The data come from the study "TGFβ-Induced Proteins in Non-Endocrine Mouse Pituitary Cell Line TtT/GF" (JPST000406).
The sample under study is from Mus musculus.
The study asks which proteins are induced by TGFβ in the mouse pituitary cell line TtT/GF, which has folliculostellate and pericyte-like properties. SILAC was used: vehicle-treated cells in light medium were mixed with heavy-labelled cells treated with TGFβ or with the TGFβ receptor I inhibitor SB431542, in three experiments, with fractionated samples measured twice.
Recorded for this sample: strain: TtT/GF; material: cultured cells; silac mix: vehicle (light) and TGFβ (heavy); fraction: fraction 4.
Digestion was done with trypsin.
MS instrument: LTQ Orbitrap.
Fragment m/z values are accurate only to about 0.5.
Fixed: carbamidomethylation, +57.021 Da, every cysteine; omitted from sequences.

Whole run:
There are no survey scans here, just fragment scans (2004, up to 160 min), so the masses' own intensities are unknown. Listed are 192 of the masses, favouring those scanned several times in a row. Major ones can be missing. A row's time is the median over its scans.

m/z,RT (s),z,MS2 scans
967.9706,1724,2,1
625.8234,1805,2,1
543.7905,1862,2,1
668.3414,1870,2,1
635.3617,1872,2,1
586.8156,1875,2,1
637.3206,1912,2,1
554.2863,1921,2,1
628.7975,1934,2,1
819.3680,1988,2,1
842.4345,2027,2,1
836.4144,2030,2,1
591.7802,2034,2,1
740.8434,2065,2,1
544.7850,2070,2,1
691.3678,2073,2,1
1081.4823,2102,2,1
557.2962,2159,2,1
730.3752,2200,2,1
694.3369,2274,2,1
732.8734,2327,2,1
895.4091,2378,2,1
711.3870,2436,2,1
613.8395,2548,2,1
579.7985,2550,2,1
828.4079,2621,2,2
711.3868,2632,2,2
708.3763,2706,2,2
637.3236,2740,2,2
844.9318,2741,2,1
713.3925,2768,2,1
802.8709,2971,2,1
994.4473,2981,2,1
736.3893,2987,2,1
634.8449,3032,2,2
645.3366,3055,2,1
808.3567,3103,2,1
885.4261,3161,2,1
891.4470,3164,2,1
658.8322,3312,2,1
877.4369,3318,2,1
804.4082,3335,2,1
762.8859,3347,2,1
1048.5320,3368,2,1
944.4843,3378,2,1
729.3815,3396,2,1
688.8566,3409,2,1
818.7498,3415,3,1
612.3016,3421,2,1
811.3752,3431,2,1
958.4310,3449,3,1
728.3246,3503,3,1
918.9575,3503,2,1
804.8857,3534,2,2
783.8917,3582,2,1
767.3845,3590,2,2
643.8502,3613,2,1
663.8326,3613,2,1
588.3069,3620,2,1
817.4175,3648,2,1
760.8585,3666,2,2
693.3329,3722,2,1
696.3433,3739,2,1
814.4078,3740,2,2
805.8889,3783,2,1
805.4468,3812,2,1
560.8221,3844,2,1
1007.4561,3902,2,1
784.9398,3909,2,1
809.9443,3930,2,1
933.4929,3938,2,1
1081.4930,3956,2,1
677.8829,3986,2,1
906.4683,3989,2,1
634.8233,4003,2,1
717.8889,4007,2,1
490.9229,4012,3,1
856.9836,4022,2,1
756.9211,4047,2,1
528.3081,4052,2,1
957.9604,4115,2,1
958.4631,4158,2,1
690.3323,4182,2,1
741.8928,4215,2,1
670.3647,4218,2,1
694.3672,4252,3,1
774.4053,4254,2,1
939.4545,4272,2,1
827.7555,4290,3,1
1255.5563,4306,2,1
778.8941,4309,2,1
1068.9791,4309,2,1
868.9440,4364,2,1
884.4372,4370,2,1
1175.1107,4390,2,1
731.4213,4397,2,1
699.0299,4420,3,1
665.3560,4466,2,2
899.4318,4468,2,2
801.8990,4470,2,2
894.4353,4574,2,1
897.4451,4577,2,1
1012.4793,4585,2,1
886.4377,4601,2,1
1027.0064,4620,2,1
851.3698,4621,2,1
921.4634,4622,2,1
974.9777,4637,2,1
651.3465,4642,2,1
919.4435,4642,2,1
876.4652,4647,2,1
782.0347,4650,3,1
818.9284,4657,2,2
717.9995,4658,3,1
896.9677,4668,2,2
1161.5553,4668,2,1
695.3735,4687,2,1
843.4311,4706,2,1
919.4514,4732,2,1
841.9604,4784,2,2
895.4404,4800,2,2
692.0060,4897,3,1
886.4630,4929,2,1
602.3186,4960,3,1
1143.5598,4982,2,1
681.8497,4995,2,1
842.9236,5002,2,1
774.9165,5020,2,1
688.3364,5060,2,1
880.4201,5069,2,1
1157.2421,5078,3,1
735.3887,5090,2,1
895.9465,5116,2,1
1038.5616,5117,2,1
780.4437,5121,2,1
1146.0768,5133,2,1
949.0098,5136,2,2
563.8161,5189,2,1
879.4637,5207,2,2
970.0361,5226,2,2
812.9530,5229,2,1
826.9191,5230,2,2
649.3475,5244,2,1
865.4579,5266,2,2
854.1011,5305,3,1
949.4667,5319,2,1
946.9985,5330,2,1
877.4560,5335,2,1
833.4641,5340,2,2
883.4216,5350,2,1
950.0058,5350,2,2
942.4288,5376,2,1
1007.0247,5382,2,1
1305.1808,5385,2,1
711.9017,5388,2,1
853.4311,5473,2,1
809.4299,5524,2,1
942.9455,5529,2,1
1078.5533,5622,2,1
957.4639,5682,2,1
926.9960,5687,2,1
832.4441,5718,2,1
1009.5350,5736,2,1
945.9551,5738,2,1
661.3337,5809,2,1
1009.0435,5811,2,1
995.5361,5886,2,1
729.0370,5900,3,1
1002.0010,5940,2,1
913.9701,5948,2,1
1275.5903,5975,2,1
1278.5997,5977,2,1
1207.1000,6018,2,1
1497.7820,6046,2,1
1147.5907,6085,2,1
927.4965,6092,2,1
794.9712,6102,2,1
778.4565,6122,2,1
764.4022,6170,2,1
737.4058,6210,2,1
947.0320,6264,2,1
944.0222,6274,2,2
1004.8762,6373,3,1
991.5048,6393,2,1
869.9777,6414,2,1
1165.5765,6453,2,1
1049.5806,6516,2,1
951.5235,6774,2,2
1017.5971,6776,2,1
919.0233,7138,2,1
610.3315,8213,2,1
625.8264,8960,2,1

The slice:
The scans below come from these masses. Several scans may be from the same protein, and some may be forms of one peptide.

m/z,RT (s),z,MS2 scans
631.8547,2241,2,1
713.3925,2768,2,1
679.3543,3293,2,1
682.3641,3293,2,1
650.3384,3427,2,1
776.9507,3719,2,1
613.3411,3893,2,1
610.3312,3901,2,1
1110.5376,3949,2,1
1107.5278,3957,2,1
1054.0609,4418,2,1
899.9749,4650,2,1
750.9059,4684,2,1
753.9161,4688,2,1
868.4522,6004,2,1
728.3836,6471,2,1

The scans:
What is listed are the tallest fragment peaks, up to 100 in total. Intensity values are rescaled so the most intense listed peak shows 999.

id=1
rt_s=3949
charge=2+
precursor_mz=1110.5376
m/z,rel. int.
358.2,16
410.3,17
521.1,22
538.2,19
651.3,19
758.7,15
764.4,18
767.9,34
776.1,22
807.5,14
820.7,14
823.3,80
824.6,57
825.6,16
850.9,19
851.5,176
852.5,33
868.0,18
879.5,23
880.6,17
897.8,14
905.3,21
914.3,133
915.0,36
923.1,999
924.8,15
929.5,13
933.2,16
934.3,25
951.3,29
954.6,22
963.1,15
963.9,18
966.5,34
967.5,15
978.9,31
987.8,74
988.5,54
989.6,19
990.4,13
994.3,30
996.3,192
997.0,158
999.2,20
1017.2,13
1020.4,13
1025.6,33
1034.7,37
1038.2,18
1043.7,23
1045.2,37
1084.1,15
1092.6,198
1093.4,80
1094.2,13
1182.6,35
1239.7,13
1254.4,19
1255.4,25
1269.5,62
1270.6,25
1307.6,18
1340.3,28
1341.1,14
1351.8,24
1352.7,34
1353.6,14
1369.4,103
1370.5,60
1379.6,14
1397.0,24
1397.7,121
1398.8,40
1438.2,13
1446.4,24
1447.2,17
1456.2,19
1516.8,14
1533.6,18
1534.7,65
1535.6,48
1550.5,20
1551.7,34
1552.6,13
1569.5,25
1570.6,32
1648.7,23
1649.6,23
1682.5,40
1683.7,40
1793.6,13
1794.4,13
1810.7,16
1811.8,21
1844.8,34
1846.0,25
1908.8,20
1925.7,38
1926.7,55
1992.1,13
Best match: MPFPVNHGASSEDSLLQDAAK(+6)
Est. probability: 99%
From: Ubiquitin carboxyl-terminal hydrolase isozyme L1 (Uchl1, Q9R0P9)
Peak identities: y5-NH3+ 521.1, y15++ 767.9, b7+ 823.3, y8+ 851.5, y8+ 13C 852.5, y18-H2O++ or y18-NH3++ 914.3, y18++ 923.1, b9-NH3+ 934.3, b9+ 951.3, y9+ 966.5, y9+ 13C 967.5, y19++ 996.3, y11+ 1182.6, y12+ 1269.5, y12+ 13C 1270.6, b13+ 1369.4, b13+ 13C 1370.5, y14+ 1397.7, y14+ 13C 1398.8, y15+ 1534.7, y15+ 13C 1535.6, b15-H2O+ 1551.7, b15+ 1569.5, y16+ 1648.7, y16+ 13C 1649.6, b16+ 1682.5, b16+ 13C 1683.7, y18+ 1844.8, y18+ 13C 1846.0, b18-NH3+ 1908.8, b18+ 1925.7, b18+ 13C 1926.7

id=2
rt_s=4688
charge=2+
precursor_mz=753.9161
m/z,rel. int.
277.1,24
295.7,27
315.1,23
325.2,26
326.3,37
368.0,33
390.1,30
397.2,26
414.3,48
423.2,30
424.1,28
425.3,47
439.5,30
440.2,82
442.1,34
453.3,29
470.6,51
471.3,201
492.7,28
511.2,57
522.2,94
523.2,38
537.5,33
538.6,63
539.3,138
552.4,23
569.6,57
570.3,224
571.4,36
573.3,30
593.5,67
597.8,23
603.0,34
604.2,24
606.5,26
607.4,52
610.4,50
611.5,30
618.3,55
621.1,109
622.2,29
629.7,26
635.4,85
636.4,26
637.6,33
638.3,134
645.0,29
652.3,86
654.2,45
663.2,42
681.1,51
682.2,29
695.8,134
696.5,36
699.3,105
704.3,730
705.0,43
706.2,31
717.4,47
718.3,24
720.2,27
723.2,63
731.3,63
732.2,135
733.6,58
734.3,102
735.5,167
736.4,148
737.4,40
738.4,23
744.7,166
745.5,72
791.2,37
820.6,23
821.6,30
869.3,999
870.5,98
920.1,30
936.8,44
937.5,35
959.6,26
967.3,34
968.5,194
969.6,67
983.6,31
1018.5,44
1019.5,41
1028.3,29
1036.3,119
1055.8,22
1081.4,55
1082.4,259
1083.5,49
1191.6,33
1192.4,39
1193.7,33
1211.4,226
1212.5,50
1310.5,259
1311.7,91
Best match: VPVENVLGEVGGGFK(+6)
Est. probability: 99%
From: Complex I assembly factor ACAD9, mitochondrial (Acad9, Q8JZN5)
Peak identities: y4+ 414.3, y5+ 471.3, a5+ 511.2, b5-NH3+ 522.2, b5-NH3+ 13C 523.2, b5+ 539.3, y6+ 570.3, y6+ 13C 571.4, a6+ 610.4, b6-NH3+ 621.1, b6-NH3+ 13C 622.2, b6+ 638.3, y7+ 699.3, y14++ 704.3, b7-NH3+ 734.3, precursor-H2O++ 744.7, y9+ 869.3, y9+ 13C 870.5, b9+ 937.5, y10+ 968.5, y10+ 13C 969.6, b10-H2O+ 1018.5, b10+ 1036.3, y11+ 1082.4, y11+ 13C 1083.5, y12+ 1211.4, y12+ 13C 1212.5, y13+ 1310.5, y13+ 13C 1311.7

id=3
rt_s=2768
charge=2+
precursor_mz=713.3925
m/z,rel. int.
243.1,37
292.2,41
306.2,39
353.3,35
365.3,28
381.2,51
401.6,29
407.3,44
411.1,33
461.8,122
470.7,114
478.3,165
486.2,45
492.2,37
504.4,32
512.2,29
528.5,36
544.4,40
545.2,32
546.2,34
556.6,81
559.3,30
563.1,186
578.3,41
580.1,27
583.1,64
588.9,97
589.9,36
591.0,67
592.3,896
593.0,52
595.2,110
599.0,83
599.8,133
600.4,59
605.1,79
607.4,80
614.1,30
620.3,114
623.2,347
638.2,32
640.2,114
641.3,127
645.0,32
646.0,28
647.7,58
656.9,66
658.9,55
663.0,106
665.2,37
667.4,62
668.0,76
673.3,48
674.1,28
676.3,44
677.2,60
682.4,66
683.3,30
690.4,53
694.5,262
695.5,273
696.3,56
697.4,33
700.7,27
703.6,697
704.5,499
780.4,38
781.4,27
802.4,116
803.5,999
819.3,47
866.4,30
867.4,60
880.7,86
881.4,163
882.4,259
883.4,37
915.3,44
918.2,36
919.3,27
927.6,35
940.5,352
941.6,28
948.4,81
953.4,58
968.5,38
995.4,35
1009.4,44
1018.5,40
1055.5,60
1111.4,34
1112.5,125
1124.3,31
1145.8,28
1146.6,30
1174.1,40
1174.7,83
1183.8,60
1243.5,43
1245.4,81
Best match: LEAGDHPVELLAR(+6)
Est. probability: 99%
From: SPARC (Sparc, P07214)
Peak identities: b2+ 243.1, y3+ 365.3, y8-H2O++ 461.8, y8++ 470.7, y4+ 478.3, b5+ 486.2, y11++ 592.3, a6+ 595.2, y5+ 607.4, b6+ 623.2, y7+ 803.5, b8+ 819.3, y8+ 940.5, y8+ 13C 941.6, b9+ 948.4, y9+ 1055.5, y10+ 1112.5, a11+ 1146.6, b11+ 1174.7

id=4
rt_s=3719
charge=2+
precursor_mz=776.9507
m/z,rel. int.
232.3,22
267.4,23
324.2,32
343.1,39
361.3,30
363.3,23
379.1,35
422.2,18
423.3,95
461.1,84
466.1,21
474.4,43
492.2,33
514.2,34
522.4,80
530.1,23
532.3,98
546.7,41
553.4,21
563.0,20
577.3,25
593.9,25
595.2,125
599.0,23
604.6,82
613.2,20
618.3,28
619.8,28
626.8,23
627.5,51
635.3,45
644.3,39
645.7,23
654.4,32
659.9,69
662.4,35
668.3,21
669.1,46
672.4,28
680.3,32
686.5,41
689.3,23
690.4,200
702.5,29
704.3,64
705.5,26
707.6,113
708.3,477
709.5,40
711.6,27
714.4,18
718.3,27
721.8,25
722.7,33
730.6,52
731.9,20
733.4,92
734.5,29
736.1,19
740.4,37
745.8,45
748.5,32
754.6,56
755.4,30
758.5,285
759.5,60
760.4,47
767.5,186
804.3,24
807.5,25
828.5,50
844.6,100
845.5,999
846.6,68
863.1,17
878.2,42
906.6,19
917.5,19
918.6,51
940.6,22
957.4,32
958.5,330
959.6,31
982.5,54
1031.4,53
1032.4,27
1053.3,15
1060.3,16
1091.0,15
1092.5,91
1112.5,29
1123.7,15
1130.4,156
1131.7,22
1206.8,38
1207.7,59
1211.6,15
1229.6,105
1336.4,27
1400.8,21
Best match: SEEDK(+6)IPLLVVGNK(+6)
Est. probability: 99%
From: Ras-related protein Ral-B (Ralb, Q9JIW9)
Peak identities: y3+ 324.2, y4+ or y8++ 423.3, b4+ 461.1, y5+ 522.4, b5+ 595.2, y11++ 604.6, y6-NH3+ 618.3, y6+ 635.3, a6+ 680.3, b6+ 708.3, y13++ 733.4, y7+ 748.5, y8-NH3+ 828.5, y8+ 845.5, y8+ 13C 846.6, b8+ 918.6, y9+ 958.5, y9+ 13C 959.6, y10+ 1092.5, b10-H2O+ 1112.5, b10+ 1130.4, y11+ 1207.7, b11-H2O+ 1211.6, b11+ 1229.6, b13+ 1400.8

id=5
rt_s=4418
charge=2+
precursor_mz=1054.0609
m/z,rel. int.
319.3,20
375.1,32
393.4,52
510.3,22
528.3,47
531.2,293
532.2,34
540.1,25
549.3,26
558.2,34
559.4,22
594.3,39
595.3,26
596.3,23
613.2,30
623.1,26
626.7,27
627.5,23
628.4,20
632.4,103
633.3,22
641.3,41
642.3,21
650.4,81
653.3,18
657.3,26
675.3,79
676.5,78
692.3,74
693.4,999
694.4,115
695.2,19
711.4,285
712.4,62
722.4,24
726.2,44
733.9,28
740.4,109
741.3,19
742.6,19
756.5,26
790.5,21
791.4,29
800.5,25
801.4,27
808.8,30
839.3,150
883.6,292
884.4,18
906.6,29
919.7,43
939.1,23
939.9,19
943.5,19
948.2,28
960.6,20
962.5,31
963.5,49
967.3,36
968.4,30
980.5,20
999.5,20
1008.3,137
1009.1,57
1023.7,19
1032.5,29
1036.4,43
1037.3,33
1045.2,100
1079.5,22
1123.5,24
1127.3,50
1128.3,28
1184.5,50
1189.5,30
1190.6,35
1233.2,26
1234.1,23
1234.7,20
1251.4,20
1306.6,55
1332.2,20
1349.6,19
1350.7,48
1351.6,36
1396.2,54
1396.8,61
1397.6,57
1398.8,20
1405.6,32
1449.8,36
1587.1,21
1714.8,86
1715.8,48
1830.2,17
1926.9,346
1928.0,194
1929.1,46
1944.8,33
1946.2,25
Best match: LVEWIVVQCGPDVGR(+6)PDR(+6)
Est. probability: 99%
From: Transgelin (Tagln, P37804)
Peak identities: y3-H2O+ 375.1, b4-H2O+ 510.3, b4+ 528.3, y5-H2O+ 594.3, a5+ 613.2, b5+ 641.3, b5+ 13C 642.3, y6-H2O+ 693.4, y6+ 711.4, b6-H2O+ 722.4, y13++ 733.9, b6+ 740.4, b6+ 13C 741.3, y14++ 790.5, b7+ 839.3, y15++ 883.6, y9-H2O+ 962.5, y9-NH3+ 963.5, y9+ 980.5, precursor-H2O++ 1045.2, y10-NH3+ 1123.5, b10+ 1184.5, y12-H2O+ 1349.6, y12-NH3+ 1350.7, y12-NH3+ 13C 1351.6, b12+ 1396.8, b12+ 13C 1397.6, b15+ 1714.8, b15+ 13C 1715.8, b17+ 1926.9, b17+ 13C 1928.0

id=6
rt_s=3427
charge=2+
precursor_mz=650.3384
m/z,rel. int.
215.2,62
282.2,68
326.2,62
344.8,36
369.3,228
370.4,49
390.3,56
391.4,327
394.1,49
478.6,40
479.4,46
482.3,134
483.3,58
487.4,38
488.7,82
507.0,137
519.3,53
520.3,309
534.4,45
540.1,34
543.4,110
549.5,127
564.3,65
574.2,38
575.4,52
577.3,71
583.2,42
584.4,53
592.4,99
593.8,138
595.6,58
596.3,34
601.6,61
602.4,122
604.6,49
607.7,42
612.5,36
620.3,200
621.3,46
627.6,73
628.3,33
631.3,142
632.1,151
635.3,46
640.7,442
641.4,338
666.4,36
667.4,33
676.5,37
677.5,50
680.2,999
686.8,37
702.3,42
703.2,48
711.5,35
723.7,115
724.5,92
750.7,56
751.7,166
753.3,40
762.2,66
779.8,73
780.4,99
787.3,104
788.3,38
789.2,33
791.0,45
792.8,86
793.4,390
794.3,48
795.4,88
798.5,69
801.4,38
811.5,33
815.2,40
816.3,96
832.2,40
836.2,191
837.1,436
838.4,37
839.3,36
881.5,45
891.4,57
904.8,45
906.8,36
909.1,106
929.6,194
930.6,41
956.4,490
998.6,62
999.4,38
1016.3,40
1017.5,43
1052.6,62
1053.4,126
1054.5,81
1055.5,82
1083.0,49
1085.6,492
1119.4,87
Best match: ITEYLCEPLR(+6)
Est. probability: 99%
From: AP-2 complex subunit beta (Ap2b1, Q9DBG3) (or a close relative)
Peak identities: b2+ 215.2, b3-H2O+ 326.2, y3+ 391.4, b4+ 507.0, y4+ 520.3, y8++ 543.4, y9++ 593.8, b5-H2O+ 602.4, b5+ 620.3, b5+ 13C 621.3, precursor-H2O++ 641.4, y5+ 680.2, b6+ 780.4, y6+ 793.4, y6+ 13C 794.3, b7-H2O+ 891.4, y7+ 956.4, y8+ 1085.6, b9+ 1119.4

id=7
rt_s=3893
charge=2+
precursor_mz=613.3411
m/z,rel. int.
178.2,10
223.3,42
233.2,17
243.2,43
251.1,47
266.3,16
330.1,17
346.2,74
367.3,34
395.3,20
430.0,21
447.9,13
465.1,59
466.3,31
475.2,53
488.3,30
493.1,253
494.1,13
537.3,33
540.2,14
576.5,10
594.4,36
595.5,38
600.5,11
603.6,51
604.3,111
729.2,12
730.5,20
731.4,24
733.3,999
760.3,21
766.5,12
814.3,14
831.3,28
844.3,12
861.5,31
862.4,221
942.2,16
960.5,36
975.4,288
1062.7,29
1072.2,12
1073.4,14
Best match: YSLEPVAAELK(+6)
Est. probability: 99%
From: Phosphoglycerate kinase 1 (Pgk1, P09411)
Peak identities: b2+ 251.1, b3-H2O+ 346.2, y7++ 367.3, a4+ 465.1, b4-H2O+ 475.2, y9++ 488.3, b4+ 493.1, b4+ 13C 494.1, y5+ 537.3, precursor-H2O++ 604.3, y7+ 733.3, b7+ 760.3, b8+ 831.3, y8+ 862.4, b9+ 960.5, y9+ 975.4, y10+ 1062.7

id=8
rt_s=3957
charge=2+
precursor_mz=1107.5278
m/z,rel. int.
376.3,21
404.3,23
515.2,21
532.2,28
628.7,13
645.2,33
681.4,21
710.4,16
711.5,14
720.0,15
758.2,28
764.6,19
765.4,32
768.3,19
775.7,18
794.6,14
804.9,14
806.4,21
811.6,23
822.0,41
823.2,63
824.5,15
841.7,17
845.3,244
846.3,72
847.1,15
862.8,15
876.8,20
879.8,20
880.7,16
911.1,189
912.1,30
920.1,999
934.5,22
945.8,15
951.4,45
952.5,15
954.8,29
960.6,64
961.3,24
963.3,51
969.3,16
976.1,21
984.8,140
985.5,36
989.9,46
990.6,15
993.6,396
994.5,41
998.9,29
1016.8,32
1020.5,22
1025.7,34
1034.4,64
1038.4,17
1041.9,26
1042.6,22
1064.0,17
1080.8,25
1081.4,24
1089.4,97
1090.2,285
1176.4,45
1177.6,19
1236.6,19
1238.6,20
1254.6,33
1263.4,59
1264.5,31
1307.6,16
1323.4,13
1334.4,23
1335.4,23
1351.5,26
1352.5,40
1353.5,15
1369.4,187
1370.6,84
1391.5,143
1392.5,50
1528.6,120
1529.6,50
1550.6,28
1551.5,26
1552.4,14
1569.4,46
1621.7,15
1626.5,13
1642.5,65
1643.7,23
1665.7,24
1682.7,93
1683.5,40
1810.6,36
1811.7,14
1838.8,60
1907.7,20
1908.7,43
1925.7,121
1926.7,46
Relative to scan 1, this peptide measures about 6.02 Da lighter. The peaks in common include scan 1's b7+, b9+, b13+, b15+, b16+ and b18+. Moved by the same mass: that scan's y8+ to 845.3, y11+ to 1176.4, y14+ to 1391.5, y15+ to 1528.6, y16+ to 1642.5.
Best match: MPFPVNHGASSEDSLLQDAAK
Est. probability: 99%
From: Ubiquitin carboxyl-terminal hydrolase isozyme L1 (Uchl1, Q9R0P9)
Peak identities: y5-NH3+ 515.2, y5+ 532.2, y6+ 645.2, y7+ 758.2, y16++ 822.0, b7+ 823.2, y8+ 845.3, y8+ 13C 846.3, y18-H2O++ 911.1, y18++ 920.1, b9+ 951.4, b9+ 13C 952.5, y19-H2O++ or y19-NH3++ 984.8, y19++ 993.6, y20++ 1041.9, y10+ 1089.4, y11+ 1176.4, y11+ 13C 1177.6, b12+ 1254.6, b13-H2O+ 1351.5, b13-NH3+ 1352.5, b13-NH3+ 13C 1353.5, b13+ 1369.4, b13+ 13C 1370.6, y14+ 1391.5, y14+ 13C 1392.5, y15+ 1528.6, y15+ 13C 1529.6, b15+ 1569.4, y16+ 1642.5, y16+ 13C 1643.7, b16-NH3+ 1665.7, b16+ 1682.7, b16+ 13C 1683.5, b17+ 1810.6, b17+ 13C 1811.7, y18+ 1838.8, b18-NH3+ 1908.7, b18+ 1925.7, b18+ 13C 1926.7

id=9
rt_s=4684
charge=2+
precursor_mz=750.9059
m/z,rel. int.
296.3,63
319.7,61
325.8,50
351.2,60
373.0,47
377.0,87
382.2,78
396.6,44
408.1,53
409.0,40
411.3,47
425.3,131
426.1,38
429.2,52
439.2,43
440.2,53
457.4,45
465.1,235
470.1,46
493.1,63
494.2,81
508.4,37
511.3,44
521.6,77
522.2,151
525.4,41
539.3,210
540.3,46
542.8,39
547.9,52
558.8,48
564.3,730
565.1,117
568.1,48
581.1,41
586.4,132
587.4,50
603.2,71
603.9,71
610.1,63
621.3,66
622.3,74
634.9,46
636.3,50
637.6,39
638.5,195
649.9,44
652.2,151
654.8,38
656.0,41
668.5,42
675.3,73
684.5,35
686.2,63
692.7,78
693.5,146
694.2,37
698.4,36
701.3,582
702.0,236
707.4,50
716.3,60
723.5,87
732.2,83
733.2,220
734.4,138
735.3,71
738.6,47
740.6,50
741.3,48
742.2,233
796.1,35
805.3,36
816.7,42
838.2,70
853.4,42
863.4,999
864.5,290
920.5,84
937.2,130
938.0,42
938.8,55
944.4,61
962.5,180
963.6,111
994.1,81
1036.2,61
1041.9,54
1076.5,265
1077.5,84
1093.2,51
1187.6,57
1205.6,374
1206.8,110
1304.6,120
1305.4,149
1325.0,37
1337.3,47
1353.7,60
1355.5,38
Relative to scan 2, the neutral mass is about 6.02 Da lighter. Recurring here: scan 2's b5+ and b6+. Moved by the same mass: that scan's y4+ to 408.1, y5+ to 465.1, y6+ to 564.3, y9+ to 863.4, y10+ to 962.5.
Best match: VPVENVLGEVGGGFK
Est. probability: 99%
From: Complex I assembly factor ACAD9, mitochondrial (Acad9, Q8JZN5)
Peak identities: b3+ 296.3, y3+ 351.2, y4+ 408.1, b4+ 425.3, b4+ 13C 426.1, y5+ 465.1, a5+ 511.3, b5-NH3+ 522.2, b5+ 539.3, b5+ 13C 540.3, y6+ 564.3, y6+ 13C 565.1, b6-NH3+ 621.3, b6+ 638.5, y7-H2O+ 675.3, y14++ 701.3, precursor-H2O++ 742.2, y9+ 863.4, y9+ 13C 864.5, b9-NH3+ 920.5, y10-H2O+ 944.4, y10+ 962.5, y10+ 13C 963.6, y11+ 1076.5, y11+ 13C 1077.5, y12-H2O+ 1187.6, y12+ 1205.6, y12+ 13C 1206.8, y13+ 1304.6

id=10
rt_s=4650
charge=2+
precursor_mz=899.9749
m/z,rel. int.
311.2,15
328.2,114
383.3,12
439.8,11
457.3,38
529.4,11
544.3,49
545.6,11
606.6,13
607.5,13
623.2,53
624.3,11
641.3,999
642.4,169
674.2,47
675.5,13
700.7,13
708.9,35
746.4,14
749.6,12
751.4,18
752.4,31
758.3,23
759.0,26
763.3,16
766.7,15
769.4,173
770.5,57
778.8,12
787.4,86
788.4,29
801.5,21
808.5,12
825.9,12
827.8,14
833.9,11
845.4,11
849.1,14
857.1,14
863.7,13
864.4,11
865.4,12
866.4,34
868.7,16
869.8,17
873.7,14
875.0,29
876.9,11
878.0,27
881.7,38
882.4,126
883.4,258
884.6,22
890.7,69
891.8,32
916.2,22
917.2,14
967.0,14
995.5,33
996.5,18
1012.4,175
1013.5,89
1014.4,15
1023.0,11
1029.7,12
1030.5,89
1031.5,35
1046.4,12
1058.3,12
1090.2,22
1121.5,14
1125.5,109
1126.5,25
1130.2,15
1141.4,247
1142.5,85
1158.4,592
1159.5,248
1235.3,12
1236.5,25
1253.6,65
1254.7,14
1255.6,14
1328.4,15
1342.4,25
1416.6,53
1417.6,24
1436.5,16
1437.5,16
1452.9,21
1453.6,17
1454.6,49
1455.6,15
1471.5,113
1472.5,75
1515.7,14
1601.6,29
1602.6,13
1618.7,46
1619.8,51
Best match: GLIVYQLENQPSEFR(+6)
Est. probability: 99%
From: mRNA export factor (Rae1, Q8C570)
Peak identities: y2+ 328.2, y3+ 457.3, y4+ 544.3, y5+ 641.3, y5+ 13C 642.4, b6+ 674.2, y11++ 708.9, y6-NH3+ 752.4, y12++ 758.3, y6+ 769.4, b7+ 787.4, b7+ 13C 788.4, y7-NH3+ 866.4, y7+ 883.4, y7+ 13C 884.6, y8-NH3+ 995.5, y8-NH3+ 13C 996.5, y8+ 1012.4, b9+ 1030.5, b9+ 13C 1031.5, y9+ 1125.5, y9+ 13C 1126.5, b10+ 1158.4, b10+ 13C 1159.5, y10-NH3+ 1236.5, y10+ 1253.6, y10+ 13C 1254.7, y11+ 1416.6, y11+ 13C 1417.6, b14+ 1618.7, b14+ 13C 1619.8

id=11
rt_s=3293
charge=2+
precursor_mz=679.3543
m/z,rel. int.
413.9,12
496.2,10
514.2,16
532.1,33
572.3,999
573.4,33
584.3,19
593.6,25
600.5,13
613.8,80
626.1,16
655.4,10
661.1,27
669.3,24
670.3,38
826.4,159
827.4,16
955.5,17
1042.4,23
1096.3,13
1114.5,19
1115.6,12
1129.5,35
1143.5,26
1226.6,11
Best match: MPSSEPELIQVK
Est. probability: 99%
From: Neutral amino acid transporter B(0) (Slc1a5, P51912)
Peak identities: b5-H2O+ 514.2, b5+ 532.1, y11++ 613.8, precursor-H2O++ 670.3, y7+ 826.4, y7+ 13C 827.4, y9+ 1042.4, y10+ 1129.5

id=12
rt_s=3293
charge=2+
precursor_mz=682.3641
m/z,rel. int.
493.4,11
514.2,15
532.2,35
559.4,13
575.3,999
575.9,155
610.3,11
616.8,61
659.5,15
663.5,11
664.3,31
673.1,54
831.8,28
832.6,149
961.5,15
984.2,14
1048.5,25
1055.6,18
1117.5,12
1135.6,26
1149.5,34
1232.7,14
Against scan 11, this peptide measures about 6.02 Da heavier. Shared peaks include scan 11's b5+. Shifted by that mass, divided by the ion's charge: that scan's y7+ to 832.6, y9+ to 1048.5, y10+ to 1135.6, y11++ to 616.8.
Best match: MPSSEPELIQVK(+6)
Est. probability: 99%
From: Neutral amino acid transporter B(0) (Slc1a5, P51912)
Peak identities: y4+ 493.4, b5+ 532.2, y11++ 616.8, y7+ 832.6, y9+ 1048.5, y10+ 1135.6

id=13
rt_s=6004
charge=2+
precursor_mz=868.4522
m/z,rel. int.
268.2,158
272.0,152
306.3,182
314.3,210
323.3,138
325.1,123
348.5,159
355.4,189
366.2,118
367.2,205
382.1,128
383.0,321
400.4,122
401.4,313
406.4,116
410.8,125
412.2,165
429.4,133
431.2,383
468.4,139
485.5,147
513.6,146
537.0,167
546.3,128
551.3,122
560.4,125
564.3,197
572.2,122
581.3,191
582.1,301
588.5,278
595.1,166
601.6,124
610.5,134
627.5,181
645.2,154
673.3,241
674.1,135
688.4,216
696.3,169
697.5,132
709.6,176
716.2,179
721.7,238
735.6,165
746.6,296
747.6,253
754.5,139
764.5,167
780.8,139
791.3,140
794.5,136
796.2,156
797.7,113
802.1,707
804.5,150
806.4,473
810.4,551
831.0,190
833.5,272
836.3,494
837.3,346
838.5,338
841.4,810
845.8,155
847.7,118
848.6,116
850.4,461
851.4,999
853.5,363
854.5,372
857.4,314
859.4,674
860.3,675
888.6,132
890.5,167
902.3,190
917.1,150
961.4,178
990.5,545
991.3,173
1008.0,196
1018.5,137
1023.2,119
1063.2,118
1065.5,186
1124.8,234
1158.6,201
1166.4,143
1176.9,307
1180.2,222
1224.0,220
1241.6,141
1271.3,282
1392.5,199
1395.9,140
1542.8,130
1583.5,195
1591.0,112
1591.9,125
Best match: GPIVESYIGFIESYR(+6)
Est. probability: 99%
From: Dipeptidyl peptidase 3 (Dpp3, Q99KK7)
Peak identities: b3+ 268.2, b4+ 367.2, y3+ 431.2, y4+ 560.4, y5+ 673.3, b8-H2O+ 841.4, y8+ 990.5, b11-H2O+ 1158.6, b13+ 1392.5

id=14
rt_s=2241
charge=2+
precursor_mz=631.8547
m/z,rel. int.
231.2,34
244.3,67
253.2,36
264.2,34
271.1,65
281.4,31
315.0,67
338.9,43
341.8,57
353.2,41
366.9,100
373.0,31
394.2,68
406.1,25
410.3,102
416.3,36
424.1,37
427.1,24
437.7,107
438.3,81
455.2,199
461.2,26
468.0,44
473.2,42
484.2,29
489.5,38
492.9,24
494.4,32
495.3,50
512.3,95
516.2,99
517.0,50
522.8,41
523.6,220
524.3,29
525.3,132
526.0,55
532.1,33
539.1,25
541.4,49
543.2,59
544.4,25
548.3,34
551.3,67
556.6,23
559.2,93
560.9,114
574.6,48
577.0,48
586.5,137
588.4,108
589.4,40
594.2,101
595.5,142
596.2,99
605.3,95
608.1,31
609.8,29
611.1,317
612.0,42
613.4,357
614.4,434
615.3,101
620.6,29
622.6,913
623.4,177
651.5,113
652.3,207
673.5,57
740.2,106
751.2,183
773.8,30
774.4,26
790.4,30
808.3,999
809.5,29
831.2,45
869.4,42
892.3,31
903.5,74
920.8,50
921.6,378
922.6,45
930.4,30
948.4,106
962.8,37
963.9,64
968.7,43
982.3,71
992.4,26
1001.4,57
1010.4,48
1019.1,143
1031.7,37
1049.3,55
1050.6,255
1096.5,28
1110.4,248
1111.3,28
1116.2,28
Best match: AAAQLGVEELQK(+6)
Est. probability: 99%
From: Golgin subfamily A member 2 (Golga2, Q921M4)
Peak identities: y3+ 394.2, a5+ 427.1, b5-NH3+ 438.3, b5+ 455.2, b6+ 512.3, y9++ 525.3, y10++ 560.9, b7-NH3+ 594.2, y11++ 596.2, b7+ 611.1, b7+ 13C 612.0, precursor-H2O++ 622.6, y5+ 652.3, b8+ 740.2, y6+ 751.2, y7+ 808.3, y7+ 13C 809.5, b9+ 869.4, y8-H2O+ 903.5, y8+ 921.6, y8+ 13C 922.6, b10+ 982.3, b11+ 1110.4, b11+ 13C 1111.3

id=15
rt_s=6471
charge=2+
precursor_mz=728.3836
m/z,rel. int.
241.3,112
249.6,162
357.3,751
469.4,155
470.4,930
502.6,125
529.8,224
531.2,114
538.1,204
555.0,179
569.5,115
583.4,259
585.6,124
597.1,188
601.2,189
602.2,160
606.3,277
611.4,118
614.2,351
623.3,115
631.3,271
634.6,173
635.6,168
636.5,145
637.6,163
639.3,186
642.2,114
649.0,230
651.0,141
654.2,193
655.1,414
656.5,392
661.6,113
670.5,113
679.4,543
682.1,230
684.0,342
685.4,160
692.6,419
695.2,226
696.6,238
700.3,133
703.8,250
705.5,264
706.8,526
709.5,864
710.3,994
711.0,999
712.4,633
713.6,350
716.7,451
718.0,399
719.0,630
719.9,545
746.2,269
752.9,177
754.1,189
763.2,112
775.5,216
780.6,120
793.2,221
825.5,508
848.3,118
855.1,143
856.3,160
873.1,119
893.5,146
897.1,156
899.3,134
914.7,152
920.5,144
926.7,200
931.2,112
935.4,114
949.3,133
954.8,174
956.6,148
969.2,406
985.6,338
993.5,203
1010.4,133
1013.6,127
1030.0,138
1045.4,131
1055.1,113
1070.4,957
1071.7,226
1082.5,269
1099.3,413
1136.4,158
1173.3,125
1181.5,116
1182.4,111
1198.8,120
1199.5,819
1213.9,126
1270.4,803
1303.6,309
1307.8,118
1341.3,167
Best match: NAAENMLEILGFK(+6)
Est. probability: 99%
From: Double-stranded RNA-binding protein Staufen homolog 1 (Stau1, Q9Z108)
Peak identities: y3+ 357.3, y4+ 470.4, y5+ 583.4, b6+ 631.3, y6+ 712.4, y6+ 13C 713.6, precursor-H2O++ 719.0, y7+ 825.5, b8-NH3+ 856.3, y8+ 956.6, y9+ 1070.4, b10-NH3+ 1082.5, b10+ 1099.3, y10+ 1199.5, y11+ 1270.4, b12+ 1303.6

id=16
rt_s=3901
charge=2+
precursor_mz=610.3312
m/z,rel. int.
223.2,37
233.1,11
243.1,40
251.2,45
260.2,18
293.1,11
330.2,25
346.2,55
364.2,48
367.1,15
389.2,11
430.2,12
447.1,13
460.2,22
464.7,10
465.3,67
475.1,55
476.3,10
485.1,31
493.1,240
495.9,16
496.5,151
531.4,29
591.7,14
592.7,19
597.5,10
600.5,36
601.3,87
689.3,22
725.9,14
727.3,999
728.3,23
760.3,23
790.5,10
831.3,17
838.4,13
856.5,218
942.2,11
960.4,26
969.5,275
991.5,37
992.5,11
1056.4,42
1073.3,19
Against scan 7, this peptide measures about 6.02 Da lighter. Shared peaks include scan 7's b4+, b7+ and b9+. Shifted by that mass: scan 7's y7+ to 727.3, y8+ to 856.5, y9+ to 969.5.
Best match: YSLEPVAAELK
Est. probability: 99%
From: Phosphoglycerate kinase 1 (Pgk1, P09411)
Peak identities: y2-NH3+ 243.1, b3-H2O+ 346.2, y4+ 460.2, b4-H2O+ 475.1, b4-H2O+ 13C 476.3, b4+ 493.1, precursor-H2O++ 601.3, b6+ 689.3, y7+ 727.3, y7+ 13C 728.3, b7+ 760.3, y8+ 856.5, b9+ 960.4, y9+ 969.5

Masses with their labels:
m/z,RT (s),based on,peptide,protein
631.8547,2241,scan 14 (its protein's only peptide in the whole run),AAAQLGVEELQK(+6),Golga2 (rests on one peptide)
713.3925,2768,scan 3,LEAGDHPVELLAR(+6),Sparc
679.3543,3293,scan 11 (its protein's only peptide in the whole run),MPSSEPELIQVK,Slc1a5 (rests on one peptide)
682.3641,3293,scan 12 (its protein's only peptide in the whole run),MPSSEPELIQVK(+6),Slc1a5 (rests on one peptide)
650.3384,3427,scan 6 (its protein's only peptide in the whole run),ITEYLCEPLR(+6),Ap2b1 (or a close relative) (rests on one peptide)
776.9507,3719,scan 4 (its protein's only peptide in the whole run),SEEDK(+6)IPLLVVGNK(+6),Ralb (rests on one peptide)
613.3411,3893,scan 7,YSLEPVAAELK(+6),Pgk1
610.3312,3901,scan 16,YSLEPVAAELK,Pgk1
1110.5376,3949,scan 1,MPFPVNHGASSEDSLLQDAAK(+6),Uchl1
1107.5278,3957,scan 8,MPFPVNHGASSEDSLLQDAAK,Uchl1
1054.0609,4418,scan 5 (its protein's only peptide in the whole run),LVEWIVVQCGPDVGR(+6)PDR(+6),Tagln (rests on one peptide)
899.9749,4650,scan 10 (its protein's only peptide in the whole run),GLIVYQLENQPSEFR(+6),Rae1 (rests on one peptide)
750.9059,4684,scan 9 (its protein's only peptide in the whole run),VPVENVLGEVGGGFK,Acad9 (rests on one peptide)
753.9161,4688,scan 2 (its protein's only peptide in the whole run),VPVENVLGEVGGGFK(+6),Acad9 (rests on one peptide)
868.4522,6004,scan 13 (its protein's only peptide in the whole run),GPIVESYIGFIESYR(+6),Dpp3 (rests on one peptide)
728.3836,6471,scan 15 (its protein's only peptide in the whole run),NAAENMLEILGFK(+6),Stau1 (rests on one peptide)